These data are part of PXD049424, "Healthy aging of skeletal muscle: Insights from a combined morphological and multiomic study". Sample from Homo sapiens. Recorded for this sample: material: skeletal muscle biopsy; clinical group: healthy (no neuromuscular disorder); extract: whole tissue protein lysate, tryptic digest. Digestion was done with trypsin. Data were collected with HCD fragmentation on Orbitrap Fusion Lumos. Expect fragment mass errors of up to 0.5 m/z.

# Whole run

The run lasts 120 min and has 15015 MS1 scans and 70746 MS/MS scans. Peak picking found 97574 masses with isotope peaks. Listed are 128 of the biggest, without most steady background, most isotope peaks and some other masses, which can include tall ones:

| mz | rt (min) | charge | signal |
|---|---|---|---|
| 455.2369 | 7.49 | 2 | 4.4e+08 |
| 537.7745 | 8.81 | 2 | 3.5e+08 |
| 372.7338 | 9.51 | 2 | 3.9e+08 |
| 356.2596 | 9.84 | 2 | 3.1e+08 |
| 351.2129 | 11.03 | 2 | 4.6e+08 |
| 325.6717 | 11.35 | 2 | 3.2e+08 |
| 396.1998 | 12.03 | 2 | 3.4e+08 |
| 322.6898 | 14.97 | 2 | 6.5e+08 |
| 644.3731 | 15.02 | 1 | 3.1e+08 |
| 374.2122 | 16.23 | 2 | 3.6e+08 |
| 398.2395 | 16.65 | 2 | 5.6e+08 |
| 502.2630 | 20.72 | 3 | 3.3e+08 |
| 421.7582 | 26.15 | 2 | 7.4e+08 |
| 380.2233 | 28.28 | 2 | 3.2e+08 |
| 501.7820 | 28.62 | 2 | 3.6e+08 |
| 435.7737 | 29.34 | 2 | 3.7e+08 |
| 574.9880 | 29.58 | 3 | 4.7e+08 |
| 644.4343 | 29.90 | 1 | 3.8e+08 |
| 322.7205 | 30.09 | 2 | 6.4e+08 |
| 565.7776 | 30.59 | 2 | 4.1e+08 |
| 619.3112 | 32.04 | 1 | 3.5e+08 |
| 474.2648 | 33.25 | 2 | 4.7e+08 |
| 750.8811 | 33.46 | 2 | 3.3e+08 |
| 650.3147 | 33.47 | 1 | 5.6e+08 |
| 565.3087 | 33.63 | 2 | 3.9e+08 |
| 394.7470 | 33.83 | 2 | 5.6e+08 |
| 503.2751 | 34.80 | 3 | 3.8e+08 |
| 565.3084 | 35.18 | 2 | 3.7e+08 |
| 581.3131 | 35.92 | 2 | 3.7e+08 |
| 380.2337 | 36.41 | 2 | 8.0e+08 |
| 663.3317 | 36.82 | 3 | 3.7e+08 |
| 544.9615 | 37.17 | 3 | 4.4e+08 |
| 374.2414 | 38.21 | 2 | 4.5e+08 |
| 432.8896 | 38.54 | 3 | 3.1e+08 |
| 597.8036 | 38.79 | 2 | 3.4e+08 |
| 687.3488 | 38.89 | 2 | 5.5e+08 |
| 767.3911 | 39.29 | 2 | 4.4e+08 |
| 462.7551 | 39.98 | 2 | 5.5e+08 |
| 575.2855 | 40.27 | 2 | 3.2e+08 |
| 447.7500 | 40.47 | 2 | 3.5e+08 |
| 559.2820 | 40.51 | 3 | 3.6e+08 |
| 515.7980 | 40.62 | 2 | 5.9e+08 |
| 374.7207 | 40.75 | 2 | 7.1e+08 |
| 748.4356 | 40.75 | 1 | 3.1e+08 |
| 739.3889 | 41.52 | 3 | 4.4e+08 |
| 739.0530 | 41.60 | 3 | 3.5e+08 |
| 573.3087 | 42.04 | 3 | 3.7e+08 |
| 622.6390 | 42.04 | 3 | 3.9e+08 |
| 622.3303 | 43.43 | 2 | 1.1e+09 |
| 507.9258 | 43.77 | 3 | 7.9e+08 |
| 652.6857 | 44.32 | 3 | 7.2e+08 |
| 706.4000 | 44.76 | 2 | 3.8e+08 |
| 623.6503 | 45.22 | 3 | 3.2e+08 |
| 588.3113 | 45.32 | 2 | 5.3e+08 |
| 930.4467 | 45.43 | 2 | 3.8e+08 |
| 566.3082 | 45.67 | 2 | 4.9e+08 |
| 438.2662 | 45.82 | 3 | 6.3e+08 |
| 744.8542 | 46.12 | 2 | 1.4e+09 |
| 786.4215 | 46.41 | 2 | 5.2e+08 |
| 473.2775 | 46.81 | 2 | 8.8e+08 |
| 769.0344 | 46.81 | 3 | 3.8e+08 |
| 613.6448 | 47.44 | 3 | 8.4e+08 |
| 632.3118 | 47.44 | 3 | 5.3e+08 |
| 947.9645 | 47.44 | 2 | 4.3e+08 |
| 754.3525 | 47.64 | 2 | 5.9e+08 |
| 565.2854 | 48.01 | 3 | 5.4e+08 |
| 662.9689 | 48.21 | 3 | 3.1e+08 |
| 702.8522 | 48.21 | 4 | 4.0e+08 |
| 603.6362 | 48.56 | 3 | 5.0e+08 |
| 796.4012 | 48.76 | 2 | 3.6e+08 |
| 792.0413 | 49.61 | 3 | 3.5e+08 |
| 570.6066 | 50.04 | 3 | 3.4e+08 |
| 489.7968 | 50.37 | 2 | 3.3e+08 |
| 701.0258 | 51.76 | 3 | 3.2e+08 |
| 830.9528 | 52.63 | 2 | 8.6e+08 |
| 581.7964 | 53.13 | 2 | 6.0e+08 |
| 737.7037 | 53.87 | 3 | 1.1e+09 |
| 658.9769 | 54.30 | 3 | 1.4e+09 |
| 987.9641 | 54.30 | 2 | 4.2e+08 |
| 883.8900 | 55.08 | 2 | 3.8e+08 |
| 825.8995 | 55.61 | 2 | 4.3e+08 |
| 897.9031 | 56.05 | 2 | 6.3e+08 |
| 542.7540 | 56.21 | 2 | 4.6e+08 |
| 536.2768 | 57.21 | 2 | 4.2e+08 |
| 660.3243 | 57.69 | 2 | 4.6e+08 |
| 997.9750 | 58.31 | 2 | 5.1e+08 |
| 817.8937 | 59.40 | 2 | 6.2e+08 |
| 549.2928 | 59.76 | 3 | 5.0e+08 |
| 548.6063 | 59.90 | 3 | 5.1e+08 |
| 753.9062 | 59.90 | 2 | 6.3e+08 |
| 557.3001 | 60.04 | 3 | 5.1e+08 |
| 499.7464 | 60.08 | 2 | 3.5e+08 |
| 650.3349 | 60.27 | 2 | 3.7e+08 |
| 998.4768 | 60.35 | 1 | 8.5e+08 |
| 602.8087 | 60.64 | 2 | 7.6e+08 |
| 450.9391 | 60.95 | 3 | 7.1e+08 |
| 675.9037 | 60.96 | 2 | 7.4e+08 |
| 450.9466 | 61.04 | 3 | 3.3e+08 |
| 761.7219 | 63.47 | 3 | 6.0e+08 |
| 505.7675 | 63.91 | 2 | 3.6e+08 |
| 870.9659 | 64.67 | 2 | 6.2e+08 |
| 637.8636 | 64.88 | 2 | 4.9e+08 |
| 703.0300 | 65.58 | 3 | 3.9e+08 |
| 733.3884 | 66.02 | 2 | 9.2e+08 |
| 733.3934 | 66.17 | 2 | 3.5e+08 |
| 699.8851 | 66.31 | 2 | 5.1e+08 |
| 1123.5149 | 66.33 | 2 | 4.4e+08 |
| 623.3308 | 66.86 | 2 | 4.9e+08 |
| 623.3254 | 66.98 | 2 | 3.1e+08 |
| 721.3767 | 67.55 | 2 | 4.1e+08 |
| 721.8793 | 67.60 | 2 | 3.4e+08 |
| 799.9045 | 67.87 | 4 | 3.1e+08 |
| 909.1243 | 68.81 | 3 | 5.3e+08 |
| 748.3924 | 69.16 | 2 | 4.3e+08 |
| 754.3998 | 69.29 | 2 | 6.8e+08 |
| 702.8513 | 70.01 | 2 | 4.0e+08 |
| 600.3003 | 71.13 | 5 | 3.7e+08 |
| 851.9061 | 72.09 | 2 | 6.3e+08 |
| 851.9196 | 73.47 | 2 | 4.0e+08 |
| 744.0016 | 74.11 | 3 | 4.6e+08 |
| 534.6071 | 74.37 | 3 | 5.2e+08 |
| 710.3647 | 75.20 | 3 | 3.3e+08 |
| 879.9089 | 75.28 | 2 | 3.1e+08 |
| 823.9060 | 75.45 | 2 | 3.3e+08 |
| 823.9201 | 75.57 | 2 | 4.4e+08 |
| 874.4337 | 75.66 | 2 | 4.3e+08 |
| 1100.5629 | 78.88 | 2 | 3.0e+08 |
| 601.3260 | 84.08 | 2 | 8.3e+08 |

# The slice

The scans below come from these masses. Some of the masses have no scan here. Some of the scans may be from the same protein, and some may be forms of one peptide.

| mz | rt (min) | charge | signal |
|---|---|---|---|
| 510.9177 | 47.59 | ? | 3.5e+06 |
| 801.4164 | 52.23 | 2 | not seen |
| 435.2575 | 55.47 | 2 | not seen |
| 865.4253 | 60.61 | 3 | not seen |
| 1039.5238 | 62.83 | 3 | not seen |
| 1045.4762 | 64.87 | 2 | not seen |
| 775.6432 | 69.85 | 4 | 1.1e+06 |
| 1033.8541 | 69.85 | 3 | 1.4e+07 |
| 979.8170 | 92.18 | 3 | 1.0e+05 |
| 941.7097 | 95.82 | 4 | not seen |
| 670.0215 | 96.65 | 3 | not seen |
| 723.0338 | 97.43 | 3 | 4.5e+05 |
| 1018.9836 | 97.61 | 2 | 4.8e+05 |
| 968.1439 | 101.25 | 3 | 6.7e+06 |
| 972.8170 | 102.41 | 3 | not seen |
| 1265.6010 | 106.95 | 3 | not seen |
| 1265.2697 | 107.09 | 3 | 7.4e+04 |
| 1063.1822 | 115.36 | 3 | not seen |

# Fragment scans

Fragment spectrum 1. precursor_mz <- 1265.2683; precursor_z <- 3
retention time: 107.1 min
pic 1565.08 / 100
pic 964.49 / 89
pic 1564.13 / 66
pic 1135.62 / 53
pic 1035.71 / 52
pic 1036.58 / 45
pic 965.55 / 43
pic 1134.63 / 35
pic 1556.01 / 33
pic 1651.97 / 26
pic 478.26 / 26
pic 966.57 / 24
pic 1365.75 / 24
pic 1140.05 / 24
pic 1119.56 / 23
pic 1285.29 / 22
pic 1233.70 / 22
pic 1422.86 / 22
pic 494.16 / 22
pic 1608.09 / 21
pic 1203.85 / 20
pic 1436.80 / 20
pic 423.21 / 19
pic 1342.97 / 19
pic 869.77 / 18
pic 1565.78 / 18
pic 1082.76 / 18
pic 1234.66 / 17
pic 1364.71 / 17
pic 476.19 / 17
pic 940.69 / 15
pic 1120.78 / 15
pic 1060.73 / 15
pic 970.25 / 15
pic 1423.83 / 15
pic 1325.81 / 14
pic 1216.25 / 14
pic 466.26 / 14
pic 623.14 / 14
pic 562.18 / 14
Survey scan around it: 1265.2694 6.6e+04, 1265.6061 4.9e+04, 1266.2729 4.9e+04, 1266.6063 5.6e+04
First choice: DSYGASSPWC[Carbamidomethyl]DYQLRPNFTIAMVVAPELFTTEK (90%)
Matched peaks: b4 = 423.21, a5 = 466.26, b5-H2O = 476.19, y4 = 478.26, b5 = 494.16, y8 = 964.49, y8 isotope = 965.55, y9 = 1035.71, y19++ = 1082.76, y10 = 1134.63, y11 = 1233.70, y11 isotope = 1234.66, y12 = 1364.71, y26++ = 1564.13

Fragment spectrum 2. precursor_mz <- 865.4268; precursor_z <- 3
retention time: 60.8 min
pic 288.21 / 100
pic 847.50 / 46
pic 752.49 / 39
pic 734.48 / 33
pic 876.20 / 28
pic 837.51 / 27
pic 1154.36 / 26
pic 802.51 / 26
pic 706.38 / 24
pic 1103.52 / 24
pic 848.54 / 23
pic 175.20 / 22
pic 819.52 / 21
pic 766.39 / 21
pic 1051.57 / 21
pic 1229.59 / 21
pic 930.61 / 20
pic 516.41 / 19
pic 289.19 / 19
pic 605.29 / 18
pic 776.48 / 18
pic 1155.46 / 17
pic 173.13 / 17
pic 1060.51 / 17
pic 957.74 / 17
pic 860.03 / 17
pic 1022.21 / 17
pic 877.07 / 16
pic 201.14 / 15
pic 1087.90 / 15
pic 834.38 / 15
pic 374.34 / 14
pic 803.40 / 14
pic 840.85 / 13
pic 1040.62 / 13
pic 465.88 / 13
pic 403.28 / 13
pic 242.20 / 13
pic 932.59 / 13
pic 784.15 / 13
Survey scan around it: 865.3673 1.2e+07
First choice: unknown

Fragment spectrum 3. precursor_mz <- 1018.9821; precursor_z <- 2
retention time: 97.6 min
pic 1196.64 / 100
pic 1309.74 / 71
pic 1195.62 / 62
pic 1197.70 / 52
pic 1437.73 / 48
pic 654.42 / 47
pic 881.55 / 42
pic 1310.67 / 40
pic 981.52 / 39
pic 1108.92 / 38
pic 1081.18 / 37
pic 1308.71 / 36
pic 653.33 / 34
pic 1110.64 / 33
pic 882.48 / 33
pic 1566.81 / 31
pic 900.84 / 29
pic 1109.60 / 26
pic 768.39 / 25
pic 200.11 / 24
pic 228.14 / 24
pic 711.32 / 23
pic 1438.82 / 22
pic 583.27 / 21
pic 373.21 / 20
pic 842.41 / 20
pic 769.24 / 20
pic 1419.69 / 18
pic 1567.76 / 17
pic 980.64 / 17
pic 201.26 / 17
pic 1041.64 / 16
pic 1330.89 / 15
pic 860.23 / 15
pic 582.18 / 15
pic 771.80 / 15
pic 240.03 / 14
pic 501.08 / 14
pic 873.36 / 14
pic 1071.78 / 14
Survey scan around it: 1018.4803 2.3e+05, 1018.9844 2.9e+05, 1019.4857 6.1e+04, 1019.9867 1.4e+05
First choice: NLDQEQ[Deamidated]LSQVLDAMFER (70%) or NLDQEQLSQ[Deamidated]VLDAMFER (25%)
Matched peaks (top candidate): a2 = 200.11, b2 = 228.14, y4 or b5-H2O = 582.18, b5-NH3 = 583.27, y5 = 653.33, b6-H2O = 711.32, y6 = 768.39, b7 = 842.41, y7 = 881.55, y8 = 980.64, y10 = 1195.62, y11 = 1308.71, y12-H2O = 1419.69, y12 = 1437.73, y12 isotope = 1438.82, y13 = 1566.81, y13 isotope = 1567.76

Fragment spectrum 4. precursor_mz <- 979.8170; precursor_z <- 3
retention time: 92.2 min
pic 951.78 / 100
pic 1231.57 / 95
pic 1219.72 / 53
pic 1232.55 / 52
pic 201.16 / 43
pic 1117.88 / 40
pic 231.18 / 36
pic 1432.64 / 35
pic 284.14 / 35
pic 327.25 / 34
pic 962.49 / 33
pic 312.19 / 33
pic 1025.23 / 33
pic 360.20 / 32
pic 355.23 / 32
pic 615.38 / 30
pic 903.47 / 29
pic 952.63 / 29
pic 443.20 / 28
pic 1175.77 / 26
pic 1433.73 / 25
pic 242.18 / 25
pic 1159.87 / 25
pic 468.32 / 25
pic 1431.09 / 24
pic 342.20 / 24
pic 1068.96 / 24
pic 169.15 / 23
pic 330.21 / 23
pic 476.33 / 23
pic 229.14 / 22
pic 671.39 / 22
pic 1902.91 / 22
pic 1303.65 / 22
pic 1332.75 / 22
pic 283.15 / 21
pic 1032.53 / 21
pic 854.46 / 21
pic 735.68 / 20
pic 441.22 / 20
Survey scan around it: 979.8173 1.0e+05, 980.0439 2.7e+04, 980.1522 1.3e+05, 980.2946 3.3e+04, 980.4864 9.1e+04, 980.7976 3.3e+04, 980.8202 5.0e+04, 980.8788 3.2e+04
First choice: EVTEETISFPVSSVESALEHEYDLVK (90%)
Matched peaks: a2 = 201.16, b2 or y2-NH3 = 229.14, b3-H2O = 312.19, b3 = 330.21, y3-NH3 = 342.20, b4-H2O = 441.22, b6-H2O = 671.39, y7 = 903.47, y17++ = 951.78, y18++ = 1025.23, y8 = 1032.53, y19++ = 1068.96, y21++ = 1175.77, y11 = 1303.65, y12 = 1432.64, y12 isotope = 1433.73

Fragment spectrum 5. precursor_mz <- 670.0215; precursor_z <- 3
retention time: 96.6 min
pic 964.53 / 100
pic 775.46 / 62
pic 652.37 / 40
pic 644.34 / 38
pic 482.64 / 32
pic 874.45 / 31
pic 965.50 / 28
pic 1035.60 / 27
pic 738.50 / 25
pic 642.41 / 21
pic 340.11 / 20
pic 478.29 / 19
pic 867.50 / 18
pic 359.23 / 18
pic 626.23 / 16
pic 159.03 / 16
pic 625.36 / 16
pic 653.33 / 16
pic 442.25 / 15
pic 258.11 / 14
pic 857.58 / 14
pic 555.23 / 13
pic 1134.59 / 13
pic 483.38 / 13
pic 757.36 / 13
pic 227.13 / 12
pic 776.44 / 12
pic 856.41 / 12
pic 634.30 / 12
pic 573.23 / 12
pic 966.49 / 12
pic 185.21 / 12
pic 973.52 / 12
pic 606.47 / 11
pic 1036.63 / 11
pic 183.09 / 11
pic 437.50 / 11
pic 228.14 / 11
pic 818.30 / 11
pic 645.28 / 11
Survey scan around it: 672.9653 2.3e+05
Relative to scan 1, the neutral mass is about 1785.74 Da lighter. Shared peaks include that scan's y4, y8, y9 and y10.
First choice: PNFTIAMVVAPELFTTEK (99%)
Matched peaks: y2-H2O = 258.11, b3 = 359.23, b4-H2O = 442.25, y4 = 478.29, y8++ = 482.64, b5-H2O = 555.23, b5 = 573.23, y5 = 625.36, b6 = 644.34, b6 isotope = 645.28, y6 = 738.50, b7-H2O = 757.36, b7 = 775.46, b7 isotope = 776.44, b8-H2O = 856.41, y7 = 867.50, b8 = 874.45, y8 = 964.53, y8 isotope = 965.50, b9 = 973.52, y9 = 1035.60, y9 isotope = 1036.63, y10 = 1134.59

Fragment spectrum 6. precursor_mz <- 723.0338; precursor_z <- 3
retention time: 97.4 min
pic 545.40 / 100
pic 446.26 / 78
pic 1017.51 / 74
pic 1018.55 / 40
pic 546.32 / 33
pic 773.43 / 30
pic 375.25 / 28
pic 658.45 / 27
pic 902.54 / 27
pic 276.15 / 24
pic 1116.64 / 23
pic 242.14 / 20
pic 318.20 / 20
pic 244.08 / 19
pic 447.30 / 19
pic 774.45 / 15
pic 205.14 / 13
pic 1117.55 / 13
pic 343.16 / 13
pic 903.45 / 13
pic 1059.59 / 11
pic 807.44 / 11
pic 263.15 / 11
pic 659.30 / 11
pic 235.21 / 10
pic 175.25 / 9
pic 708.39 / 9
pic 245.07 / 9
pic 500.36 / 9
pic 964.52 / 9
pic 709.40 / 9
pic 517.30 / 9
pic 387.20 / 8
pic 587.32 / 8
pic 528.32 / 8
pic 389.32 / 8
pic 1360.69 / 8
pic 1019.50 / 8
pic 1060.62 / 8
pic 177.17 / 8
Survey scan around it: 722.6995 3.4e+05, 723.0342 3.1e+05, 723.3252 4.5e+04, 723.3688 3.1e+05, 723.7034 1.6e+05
First choice: GFIQ[Deamidated]VYVDQVDEDIVAVTR (95%)
Matched peaks: y1 = 175.25, a2 = 177.17, b2 = 205.14, y2 = 276.15, b3 = 318.20, y3 = 375.25, y7++ = 387.20, y4 = 446.26, y9-H2O++ = 500.36, b9-H2O++ = 517.30, y5 = 545.40, y6 = 658.45, y6 isotope = 659.30, y7 = 773.43, y7 isotope = 774.45, y8 = 902.54, y8 isotope = 903.45, y9 = 1017.51, y9 isotope = 1018.55, y10 = 1116.64, y10 isotope = 1117.55

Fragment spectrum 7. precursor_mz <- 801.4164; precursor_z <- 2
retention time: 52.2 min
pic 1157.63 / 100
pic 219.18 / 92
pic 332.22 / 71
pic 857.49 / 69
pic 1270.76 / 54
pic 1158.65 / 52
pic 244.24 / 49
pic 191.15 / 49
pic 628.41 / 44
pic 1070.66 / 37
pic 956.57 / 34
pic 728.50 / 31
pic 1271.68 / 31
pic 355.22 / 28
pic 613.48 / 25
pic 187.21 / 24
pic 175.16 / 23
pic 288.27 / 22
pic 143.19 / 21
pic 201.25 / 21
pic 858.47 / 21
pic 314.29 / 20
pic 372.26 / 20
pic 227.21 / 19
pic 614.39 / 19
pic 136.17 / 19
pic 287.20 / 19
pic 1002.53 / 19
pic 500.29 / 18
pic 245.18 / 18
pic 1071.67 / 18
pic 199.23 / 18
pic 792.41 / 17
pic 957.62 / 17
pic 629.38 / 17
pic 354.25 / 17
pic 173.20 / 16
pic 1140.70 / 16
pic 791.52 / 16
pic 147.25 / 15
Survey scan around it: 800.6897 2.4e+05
First choice: SMILSNVEDLQQPK (99%)
Matched peaks: y1 = 147.25, a2 = 191.15, b2-H2O = 201.25, b2 = 219.18, y2-NH3 = 227.21, y2 = 244.24, b3-H2O = 314.29, b3 = 332.22, y3-H2O = 354.25, y3-NH3 = 355.22, y3 = 372.26, y4 = 500.29, y5 = 613.48, b6-H2O = 628.41, y6 = 728.50, parent-H2O++ = 792.41, y7 = 857.49, y7 isotope = 858.47, y8 = 956.57, y8 isotope = 957.62, y9 = 1070.66, y9 isotope = 1071.67, y10-NH3 = 1140.70, y10 = 1157.63, y10 isotope = 1158.65, y11 = 1270.76, y11 isotope = 1271.68

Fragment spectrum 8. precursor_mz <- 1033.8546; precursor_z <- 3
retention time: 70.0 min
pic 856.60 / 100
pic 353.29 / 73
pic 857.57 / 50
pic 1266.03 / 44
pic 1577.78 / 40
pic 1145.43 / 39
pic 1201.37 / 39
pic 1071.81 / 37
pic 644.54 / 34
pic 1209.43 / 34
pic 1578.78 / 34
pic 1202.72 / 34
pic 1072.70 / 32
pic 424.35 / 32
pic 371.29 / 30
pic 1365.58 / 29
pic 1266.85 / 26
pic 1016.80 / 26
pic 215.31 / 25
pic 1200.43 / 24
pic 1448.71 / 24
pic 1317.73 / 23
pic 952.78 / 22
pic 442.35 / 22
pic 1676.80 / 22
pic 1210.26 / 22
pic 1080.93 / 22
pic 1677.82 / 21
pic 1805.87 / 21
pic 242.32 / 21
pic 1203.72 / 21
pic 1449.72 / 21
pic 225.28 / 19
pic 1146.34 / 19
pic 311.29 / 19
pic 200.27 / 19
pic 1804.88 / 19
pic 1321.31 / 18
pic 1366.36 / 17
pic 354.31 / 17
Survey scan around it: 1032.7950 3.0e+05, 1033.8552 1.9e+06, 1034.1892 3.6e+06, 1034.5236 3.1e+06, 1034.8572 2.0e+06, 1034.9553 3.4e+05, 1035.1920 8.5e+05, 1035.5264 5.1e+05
First choice: ELQAQLQEQQVQVEMDMSKPDLTAALR (99%)
Matched peaks: a2 = 215.31, b2-H2O = 225.28, b3-H2O = 353.29, b3-H2O isotope = 354.31, b3 = 371.29, b4-H2O = 424.35, b4 = 442.35, y6 = 644.54, y8 = 856.60, y8 isotope = 857.57, y17++ = 952.78, y18++ = 1016.80, y10 = 1071.81, y19++ = 1080.93, y20++ = 1145.43, y21-H2O++ = 1200.43, y11 = 1202.72, y11 isotope = 1203.72, y21++ = 1209.43, y22++ = 1266.03, y12 = 1317.73, y24++ = 1365.58, y13 = 1448.71, y13 isotope = 1449.72, y14 = 1577.78, y14 isotope = 1578.78, y15 = 1676.80, y15 isotope = 1677.82, y16 = 1804.88, y16 isotope = 1805.87

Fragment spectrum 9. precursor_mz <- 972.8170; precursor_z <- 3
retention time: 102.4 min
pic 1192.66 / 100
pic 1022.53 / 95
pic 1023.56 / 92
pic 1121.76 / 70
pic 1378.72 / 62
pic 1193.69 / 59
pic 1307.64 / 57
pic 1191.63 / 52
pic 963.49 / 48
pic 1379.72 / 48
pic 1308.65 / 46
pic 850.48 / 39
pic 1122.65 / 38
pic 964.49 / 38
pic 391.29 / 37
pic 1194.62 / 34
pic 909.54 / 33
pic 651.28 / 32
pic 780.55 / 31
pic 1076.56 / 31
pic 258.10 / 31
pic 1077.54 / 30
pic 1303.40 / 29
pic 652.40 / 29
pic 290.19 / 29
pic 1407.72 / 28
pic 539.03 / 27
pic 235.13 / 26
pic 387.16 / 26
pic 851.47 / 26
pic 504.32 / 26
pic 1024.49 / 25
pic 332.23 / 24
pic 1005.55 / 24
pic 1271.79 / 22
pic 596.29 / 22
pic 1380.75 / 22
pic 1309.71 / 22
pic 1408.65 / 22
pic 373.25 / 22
First choice: TPSSYGAGELLDFSLADAVNQEFLTTR[Methyl] (85%) or none of these (15%)
Matched peaks: a3 = 258.10, y2 = 290.19, b4 = 373.25, y3 = 391.29, y4 = 504.32, b11++ = 539.03, b12++ = 596.29, y5 = 651.28, y6 = 780.55, b9 = 850.48, b9 isotope = 851.47, b10 = 963.49, y8 = 1022.53, b11 = 1076.56, y9 = 1121.76, y9 isotope = 1122.65, b12 = 1191.63, y10 = 1192.66, y10 isotope = 1193.69, y11 = 1307.64, y11 isotope = 1308.65, y12 = 1378.72, y12 isotope = 1379.72, b14-H2O = 1407.72, b14-H2O isotope = 1408.65

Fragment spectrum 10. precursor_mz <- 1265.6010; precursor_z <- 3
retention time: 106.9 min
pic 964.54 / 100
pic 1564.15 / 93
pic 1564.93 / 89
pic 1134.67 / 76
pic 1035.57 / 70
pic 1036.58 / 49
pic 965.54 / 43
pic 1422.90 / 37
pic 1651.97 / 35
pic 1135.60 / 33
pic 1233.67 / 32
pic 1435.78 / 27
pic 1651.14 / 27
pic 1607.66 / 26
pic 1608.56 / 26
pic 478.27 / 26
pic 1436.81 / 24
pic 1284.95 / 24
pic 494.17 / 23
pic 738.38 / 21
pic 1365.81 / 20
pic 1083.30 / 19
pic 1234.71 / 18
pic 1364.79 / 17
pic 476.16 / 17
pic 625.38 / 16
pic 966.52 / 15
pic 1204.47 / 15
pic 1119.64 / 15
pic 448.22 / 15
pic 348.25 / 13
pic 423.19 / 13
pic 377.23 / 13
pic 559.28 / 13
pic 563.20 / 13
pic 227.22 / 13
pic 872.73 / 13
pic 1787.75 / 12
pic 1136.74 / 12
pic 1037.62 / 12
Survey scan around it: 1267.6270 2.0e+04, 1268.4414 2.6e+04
Relative to scan 1, this peptide measures about 1.00 Da heavier. The peaks in common include that scan's b5, y4, y8, y9, y10, y11, y12 and y26++.
First choice: DSYGASSPWC[Carbamidomethyl]DYQLRPN[Deamidated]FTIAMVVAPELFTTEK (55%) or DSYGASSPWC[Carbamidomethyl]DYQ[Deamidated]LRPNFTIAMVVAPELFTTEK (25%) or DSYGASSPWC[Carbamidomethyl]DYQLRPNFTIAMVVAPELFTTEK selected as M+1 (5%) or none of these (15%)
Matched peaks (top candidate): b3-H2O = 348.25, y3 = 377.23, b4 = 423.19, b5-H2O = 476.16, y4 = 478.27, b5 = 494.17, b6-H2O = 563.20, y5 = 625.38, y6 = 738.38, y8 = 964.54, y8 isotope = 965.54, y9 = 1035.57, y9 isotope = 1036.58, y19++ = 1083.30, y10 = 1134.67, y10 isotope = 1135.60, y11 = 1233.67, y11 isotope = 1234.71, y12 = 1364.79, y24++ = 1422.90, y13 = 1435.78, y13 isotope = 1436.81, y26++ = 1564.15, y27++ = 1607.66

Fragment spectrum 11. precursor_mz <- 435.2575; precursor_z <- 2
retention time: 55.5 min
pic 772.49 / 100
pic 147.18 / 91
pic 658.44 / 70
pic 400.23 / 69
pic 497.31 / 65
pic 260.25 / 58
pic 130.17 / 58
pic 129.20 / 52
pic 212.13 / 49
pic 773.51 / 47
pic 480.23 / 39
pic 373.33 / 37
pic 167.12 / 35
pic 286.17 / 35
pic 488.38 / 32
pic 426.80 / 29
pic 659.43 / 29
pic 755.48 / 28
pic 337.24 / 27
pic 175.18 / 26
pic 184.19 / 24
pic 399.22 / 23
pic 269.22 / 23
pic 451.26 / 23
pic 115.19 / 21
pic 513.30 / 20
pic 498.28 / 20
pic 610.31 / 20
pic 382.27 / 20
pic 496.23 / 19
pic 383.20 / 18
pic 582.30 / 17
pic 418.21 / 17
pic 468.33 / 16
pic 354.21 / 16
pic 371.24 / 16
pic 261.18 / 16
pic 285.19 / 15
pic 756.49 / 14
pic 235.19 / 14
First choice: PNGLDILK (99%)
Matched peaks: y1-H2O = 129.20, y1-NH3 = 130.17, y1 = 147.18, a2 = 184.19, b2 = 212.13, y2 = 260.25, b3 = 269.22, a4 = 354.21, y3 = 373.33, b4 = 382.27, b5-NH3 = 480.23, y4 = 488.38, b5 = 497.31, b5 isotope = 498.28, b6 = 610.31, y6 = 658.44, y6 isotope = 659.43, y7-NH3 = 755.48, y7-NH3 isotope = 756.49, y7 = 772.49, y7 isotope = 773.51

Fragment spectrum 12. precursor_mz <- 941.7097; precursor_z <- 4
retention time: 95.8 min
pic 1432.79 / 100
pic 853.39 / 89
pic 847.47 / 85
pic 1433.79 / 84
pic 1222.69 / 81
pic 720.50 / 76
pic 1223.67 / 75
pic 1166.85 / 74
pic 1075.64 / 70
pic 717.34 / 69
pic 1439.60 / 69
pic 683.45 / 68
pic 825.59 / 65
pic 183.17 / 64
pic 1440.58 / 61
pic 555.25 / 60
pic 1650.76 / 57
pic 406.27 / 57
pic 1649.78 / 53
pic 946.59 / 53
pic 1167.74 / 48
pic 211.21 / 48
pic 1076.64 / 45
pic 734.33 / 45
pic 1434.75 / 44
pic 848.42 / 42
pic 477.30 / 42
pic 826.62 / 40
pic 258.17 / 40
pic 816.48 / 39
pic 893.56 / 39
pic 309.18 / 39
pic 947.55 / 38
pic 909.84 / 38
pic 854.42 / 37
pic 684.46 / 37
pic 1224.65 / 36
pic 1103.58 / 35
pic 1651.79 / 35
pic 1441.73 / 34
First choice: CPVSRM[Oxidation]YPTDDSAPLPAGTLDQPLFEVIQEAMQK (55%) or CP[Oxidation]VSRMYPTDDSAPLPAGTLDQPLFEVIQEAMQK (30%) or none of these (15%)
Matched peaks (top candidate): y3 = 406.27, y4 = 477.30, b13++ = 720.50, y6 = 734.33, b15++ = 825.59, y7 = 847.47, y7 isotope = 848.42, b7 = 853.39, b7 isotope = 854.42, b17++ = 909.84, y8 = 946.59, y8 isotope = 947.55, y9 = 1075.64, y9 isotope = 1076.64, b22++ = 1166.85, y10 = 1222.69, y10 isotope = 1223.67, y12 = 1432.79, y12 isotope = 1433.79, b13 = 1439.60, b13 isotope = 1440.58, b15 = 1649.78, b15 isotope = 1650.76

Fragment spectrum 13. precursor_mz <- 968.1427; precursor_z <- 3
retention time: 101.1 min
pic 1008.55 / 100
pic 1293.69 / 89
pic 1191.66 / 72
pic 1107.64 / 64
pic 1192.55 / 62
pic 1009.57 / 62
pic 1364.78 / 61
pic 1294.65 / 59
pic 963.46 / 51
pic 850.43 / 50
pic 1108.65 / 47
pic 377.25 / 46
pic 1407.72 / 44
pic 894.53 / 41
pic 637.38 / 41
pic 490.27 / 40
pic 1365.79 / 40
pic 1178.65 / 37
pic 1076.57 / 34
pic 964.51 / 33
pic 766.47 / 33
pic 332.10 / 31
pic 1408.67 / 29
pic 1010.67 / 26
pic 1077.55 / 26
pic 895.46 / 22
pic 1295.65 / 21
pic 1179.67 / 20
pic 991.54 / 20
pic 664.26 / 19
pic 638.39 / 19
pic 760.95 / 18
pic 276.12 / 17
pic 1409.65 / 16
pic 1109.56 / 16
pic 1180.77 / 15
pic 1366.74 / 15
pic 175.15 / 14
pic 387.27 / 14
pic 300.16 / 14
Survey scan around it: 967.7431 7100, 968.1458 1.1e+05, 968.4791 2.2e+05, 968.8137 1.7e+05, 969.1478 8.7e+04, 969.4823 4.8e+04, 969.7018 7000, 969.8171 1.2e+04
Relative to scan 9, the neutral mass is about 14.02 Da lighter. Recurring here: that scan's b9, b10, b11 and b12. Shifted by that mass: that scan's y2 to 276.12, y3 to 377.25, y4 to 490.27, y5 to 637.38, y6 to 766.47.
First choice: TPSSYGAGELLDFSLADAVNQEFLTTR (99%)
Matched peaks: y1 = 175.15, y2 = 276.12, y3 = 377.25, y4 = 490.27, y5 = 637.38, y5 isotope = 638.39, b7 = 664.26, b15-H2O++ = 760.95, y6 = 766.47, b9 = 850.43, y7 = 894.53, y7 isotope = 895.46, b10 = 963.46, b10 isotope = 964.51, y8-NH3 = 991.54, y8 = 1008.55, y8 isotope = 1009.57, b11 = 1076.57, b11 isotope = 1077.55, y9 = 1107.64, y9 isotope = 1108.65, y10 = 1178.65, y10 isotope = 1179.67, b12 = 1191.66, b12 isotope = 1192.55, y11 = 1293.69, y11 isotope = 1294.65, y12 or b26++ = 1364.78, b14-H2O = 1407.72, b14-H2O isotope = 1408.67

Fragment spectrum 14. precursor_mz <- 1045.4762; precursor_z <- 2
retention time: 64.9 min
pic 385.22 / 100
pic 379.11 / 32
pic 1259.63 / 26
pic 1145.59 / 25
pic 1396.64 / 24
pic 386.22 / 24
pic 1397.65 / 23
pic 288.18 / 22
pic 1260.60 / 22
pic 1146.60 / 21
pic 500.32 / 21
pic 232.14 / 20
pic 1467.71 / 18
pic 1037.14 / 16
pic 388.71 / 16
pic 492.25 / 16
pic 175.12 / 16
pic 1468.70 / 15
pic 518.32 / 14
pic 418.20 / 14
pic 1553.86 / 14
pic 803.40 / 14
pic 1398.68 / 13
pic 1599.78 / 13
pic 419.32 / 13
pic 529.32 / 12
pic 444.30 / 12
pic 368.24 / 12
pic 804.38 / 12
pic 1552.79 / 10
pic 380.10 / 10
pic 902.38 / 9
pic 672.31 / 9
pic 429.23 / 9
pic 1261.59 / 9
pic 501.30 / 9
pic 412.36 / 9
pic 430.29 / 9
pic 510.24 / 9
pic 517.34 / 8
First choice: AC[Carbamidomethyl]FLMAHNGWVMGDDPLR (99%)
Matched peaks: y1 = 175.12, b2 = 232.14, y2 = 288.18, y3-NH3 = 368.24, b3 = 379.11, b3 isotope = 380.10, y3 = 385.22, y3 isotope = 386.22, b4 = 492.25, y4 = 500.32, y4 isotope = 501.30, y6 = 672.31, y7 = 803.40, y8 = 902.38, y10 = 1145.59, y10 isotope = 1146.60, y11 = 1259.63, y11 isotope = 1260.60, y12 = 1396.64, y12 isotope = 1397.65, y13 = 1467.71, y13 isotope = 1468.70

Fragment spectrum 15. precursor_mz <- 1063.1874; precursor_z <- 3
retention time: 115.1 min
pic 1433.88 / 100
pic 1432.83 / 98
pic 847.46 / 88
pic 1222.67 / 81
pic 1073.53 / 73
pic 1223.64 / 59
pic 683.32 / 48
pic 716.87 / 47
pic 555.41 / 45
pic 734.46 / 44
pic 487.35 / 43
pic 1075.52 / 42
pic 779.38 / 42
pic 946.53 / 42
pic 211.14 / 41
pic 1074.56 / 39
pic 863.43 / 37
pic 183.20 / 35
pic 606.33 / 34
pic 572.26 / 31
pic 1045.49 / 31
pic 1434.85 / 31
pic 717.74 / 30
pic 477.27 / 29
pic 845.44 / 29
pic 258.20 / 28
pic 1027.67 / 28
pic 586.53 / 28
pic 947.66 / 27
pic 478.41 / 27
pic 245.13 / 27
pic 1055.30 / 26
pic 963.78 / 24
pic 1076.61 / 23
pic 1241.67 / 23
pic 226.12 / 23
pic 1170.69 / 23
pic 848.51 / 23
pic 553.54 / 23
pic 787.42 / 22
First choice: MYPTD[Dehydrated]DSAPLPAGTLDQPLFEVIQEAMQK (20%) or MYPT[Dehydrated]DDSAPLPAGTLDQPLFEVIQEAMQK (10%) or MYPTDD[Dehydrated]SAPLPAGTLDQPLFEVIQEAMQK (5%) or none of these (65%)
Matched peaks (top candidate): y2-NH3 = 258.20, y4 = 477.27, b5-H2O = 572.26, y5 = 606.33, y12++ = 716.87, y6 = 734.46, b8-H2O = 845.44, y7 = 847.46, y7 isotope = 848.51, b8 = 863.43, y8 = 946.53, y8 isotope = 947.66, a10 = 1045.49, b10 = 1073.53, b10 isotope = 1074.56, y9 = 1075.52, y9 isotope = 1076.61, b11 = 1170.69, y10 = 1222.67, y10 isotope = 1223.64, b12 = 1241.67, y12 = 1432.83, y12 isotope = 1433.88

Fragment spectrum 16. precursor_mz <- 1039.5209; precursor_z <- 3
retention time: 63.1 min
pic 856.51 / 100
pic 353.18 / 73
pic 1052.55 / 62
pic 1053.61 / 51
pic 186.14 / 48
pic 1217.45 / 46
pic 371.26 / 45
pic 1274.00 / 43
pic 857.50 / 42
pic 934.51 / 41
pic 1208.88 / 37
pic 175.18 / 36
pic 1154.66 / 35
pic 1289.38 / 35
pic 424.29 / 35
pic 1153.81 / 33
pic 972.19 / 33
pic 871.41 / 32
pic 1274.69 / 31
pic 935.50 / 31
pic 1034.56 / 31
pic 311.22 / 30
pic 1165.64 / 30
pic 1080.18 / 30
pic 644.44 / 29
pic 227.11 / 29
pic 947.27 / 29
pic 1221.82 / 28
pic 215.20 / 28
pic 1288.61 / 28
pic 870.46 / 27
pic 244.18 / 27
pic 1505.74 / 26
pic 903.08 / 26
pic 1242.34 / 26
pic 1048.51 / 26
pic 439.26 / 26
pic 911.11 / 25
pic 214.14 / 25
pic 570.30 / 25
First choice: ELQAQLQEQQVQVEMDM[Oxidation]SKPDLTAALR selected as M+1 (65%) or ELQAQLQEQ[Deamidated]QVQVEMDM[Oxidation]SKPDLTAALR (5%) or ELQAQLQEQ[Deamidated]QVQVEM[Oxidation]DMSKPDLTAALR (5%) or ELQAQLQEQQ[Deamidated]VQVEMDM[Oxidation]SKPDLTAALR (5%) or none of these (20%)
Matched peaks (top candidate): y1 = 175.18, a2 = 215.20, b3-H2O = 353.18, b3 = 371.26, b4-H2O = 424.29, b5 = 570.30, y6 = 644.44, y8 = 856.51, y8 isotope = 857.50, y16++ = 911.11, y21++ = 1217.45, y22++ = 1274.00, b13-NH3 = 1505.74

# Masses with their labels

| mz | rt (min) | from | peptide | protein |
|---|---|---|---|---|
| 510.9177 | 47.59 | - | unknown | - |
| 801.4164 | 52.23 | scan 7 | SMILSNVEDLQQPK | CMYA5 |
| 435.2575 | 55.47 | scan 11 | PNGLDILK | AGL |
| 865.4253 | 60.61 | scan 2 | unknown | - |
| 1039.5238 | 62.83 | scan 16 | ELQAQLQEQQVQVEMDM[Oxidation]SKPDLTAALR selected as M+1 (uncertain) | DES, if the peptide is right |
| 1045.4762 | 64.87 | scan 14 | AC[Carbamidomethyl]FLMAHNGWVMGDDPLR | AGL |
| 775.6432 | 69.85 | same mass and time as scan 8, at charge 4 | ELQAQLQEQQVQVEMDMSKPDLTAALR | DES |
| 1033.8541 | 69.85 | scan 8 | ELQAQLQEQQVQVEMDMSKPDLTAALR | DES |
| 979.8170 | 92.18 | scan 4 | EVTEETISFPVSSVESALEHEYDLVK | CMYA5 |
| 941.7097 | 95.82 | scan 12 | CPVSRM[Oxidation]YPTDDSAPLPAGTLDQPLFEVIQEAMQK (site uncertain) | AGL |
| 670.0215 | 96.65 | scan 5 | PNFTIAMVVAPELFTTEK | AGL |
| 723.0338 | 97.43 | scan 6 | GFIQ[Deamidated]VYVDQVDEDIVAVTR | AGL |
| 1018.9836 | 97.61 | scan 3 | NLDQEQ[Deamidated]LSQVLDAMFER (site uncertain) | PRKAR2A |
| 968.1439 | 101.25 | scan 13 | TPSSYGAGELLDFSLADAVNQEFLTTR | DES |
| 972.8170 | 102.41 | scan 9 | TPSSYGAGELLDFSLADAVNQEFLTTR[Methyl] | DES |
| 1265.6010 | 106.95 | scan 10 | DSYGASSPWC[Carbamidomethyl]DYQLRPN[Deamidated]FTIAMVVAPELFTTEK (modification uncertain) | AGL |
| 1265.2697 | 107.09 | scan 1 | DSYGASSPWC[Carbamidomethyl]DYQLRPNFTIAMVVAPELFTTEK | AGL |
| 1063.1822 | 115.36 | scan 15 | MYPTD[Dehydrated]DSAPLPAGTLDQPLFEVIQEAMQK (only a guess) | AGL, if the peptide is right |

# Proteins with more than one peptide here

- Scans 1, 5, 6, 10, 11, 12 and 14: 6 peptides of Glycogen debranching enzyme (AGL, P35573). These scans cover residues 452-469, 716-734, 1169-1210 and 1364-1396 of its 1532 residues. Scan 15 may belong here too.
- Scans 4 and 7: 2 peptides of Cardiomyopathy-associated protein 5 (CMYA5, Q8N3K9). These scans cover residues 2266-2279 and 3085-3110 of its 4069 residues.
- Scans 8, 9 and 13: 2 peptides of Desmin (DES, P17661). These scans cover residues 79-105 and 249-275 of its 470 residues. Scan 16 may belong here too.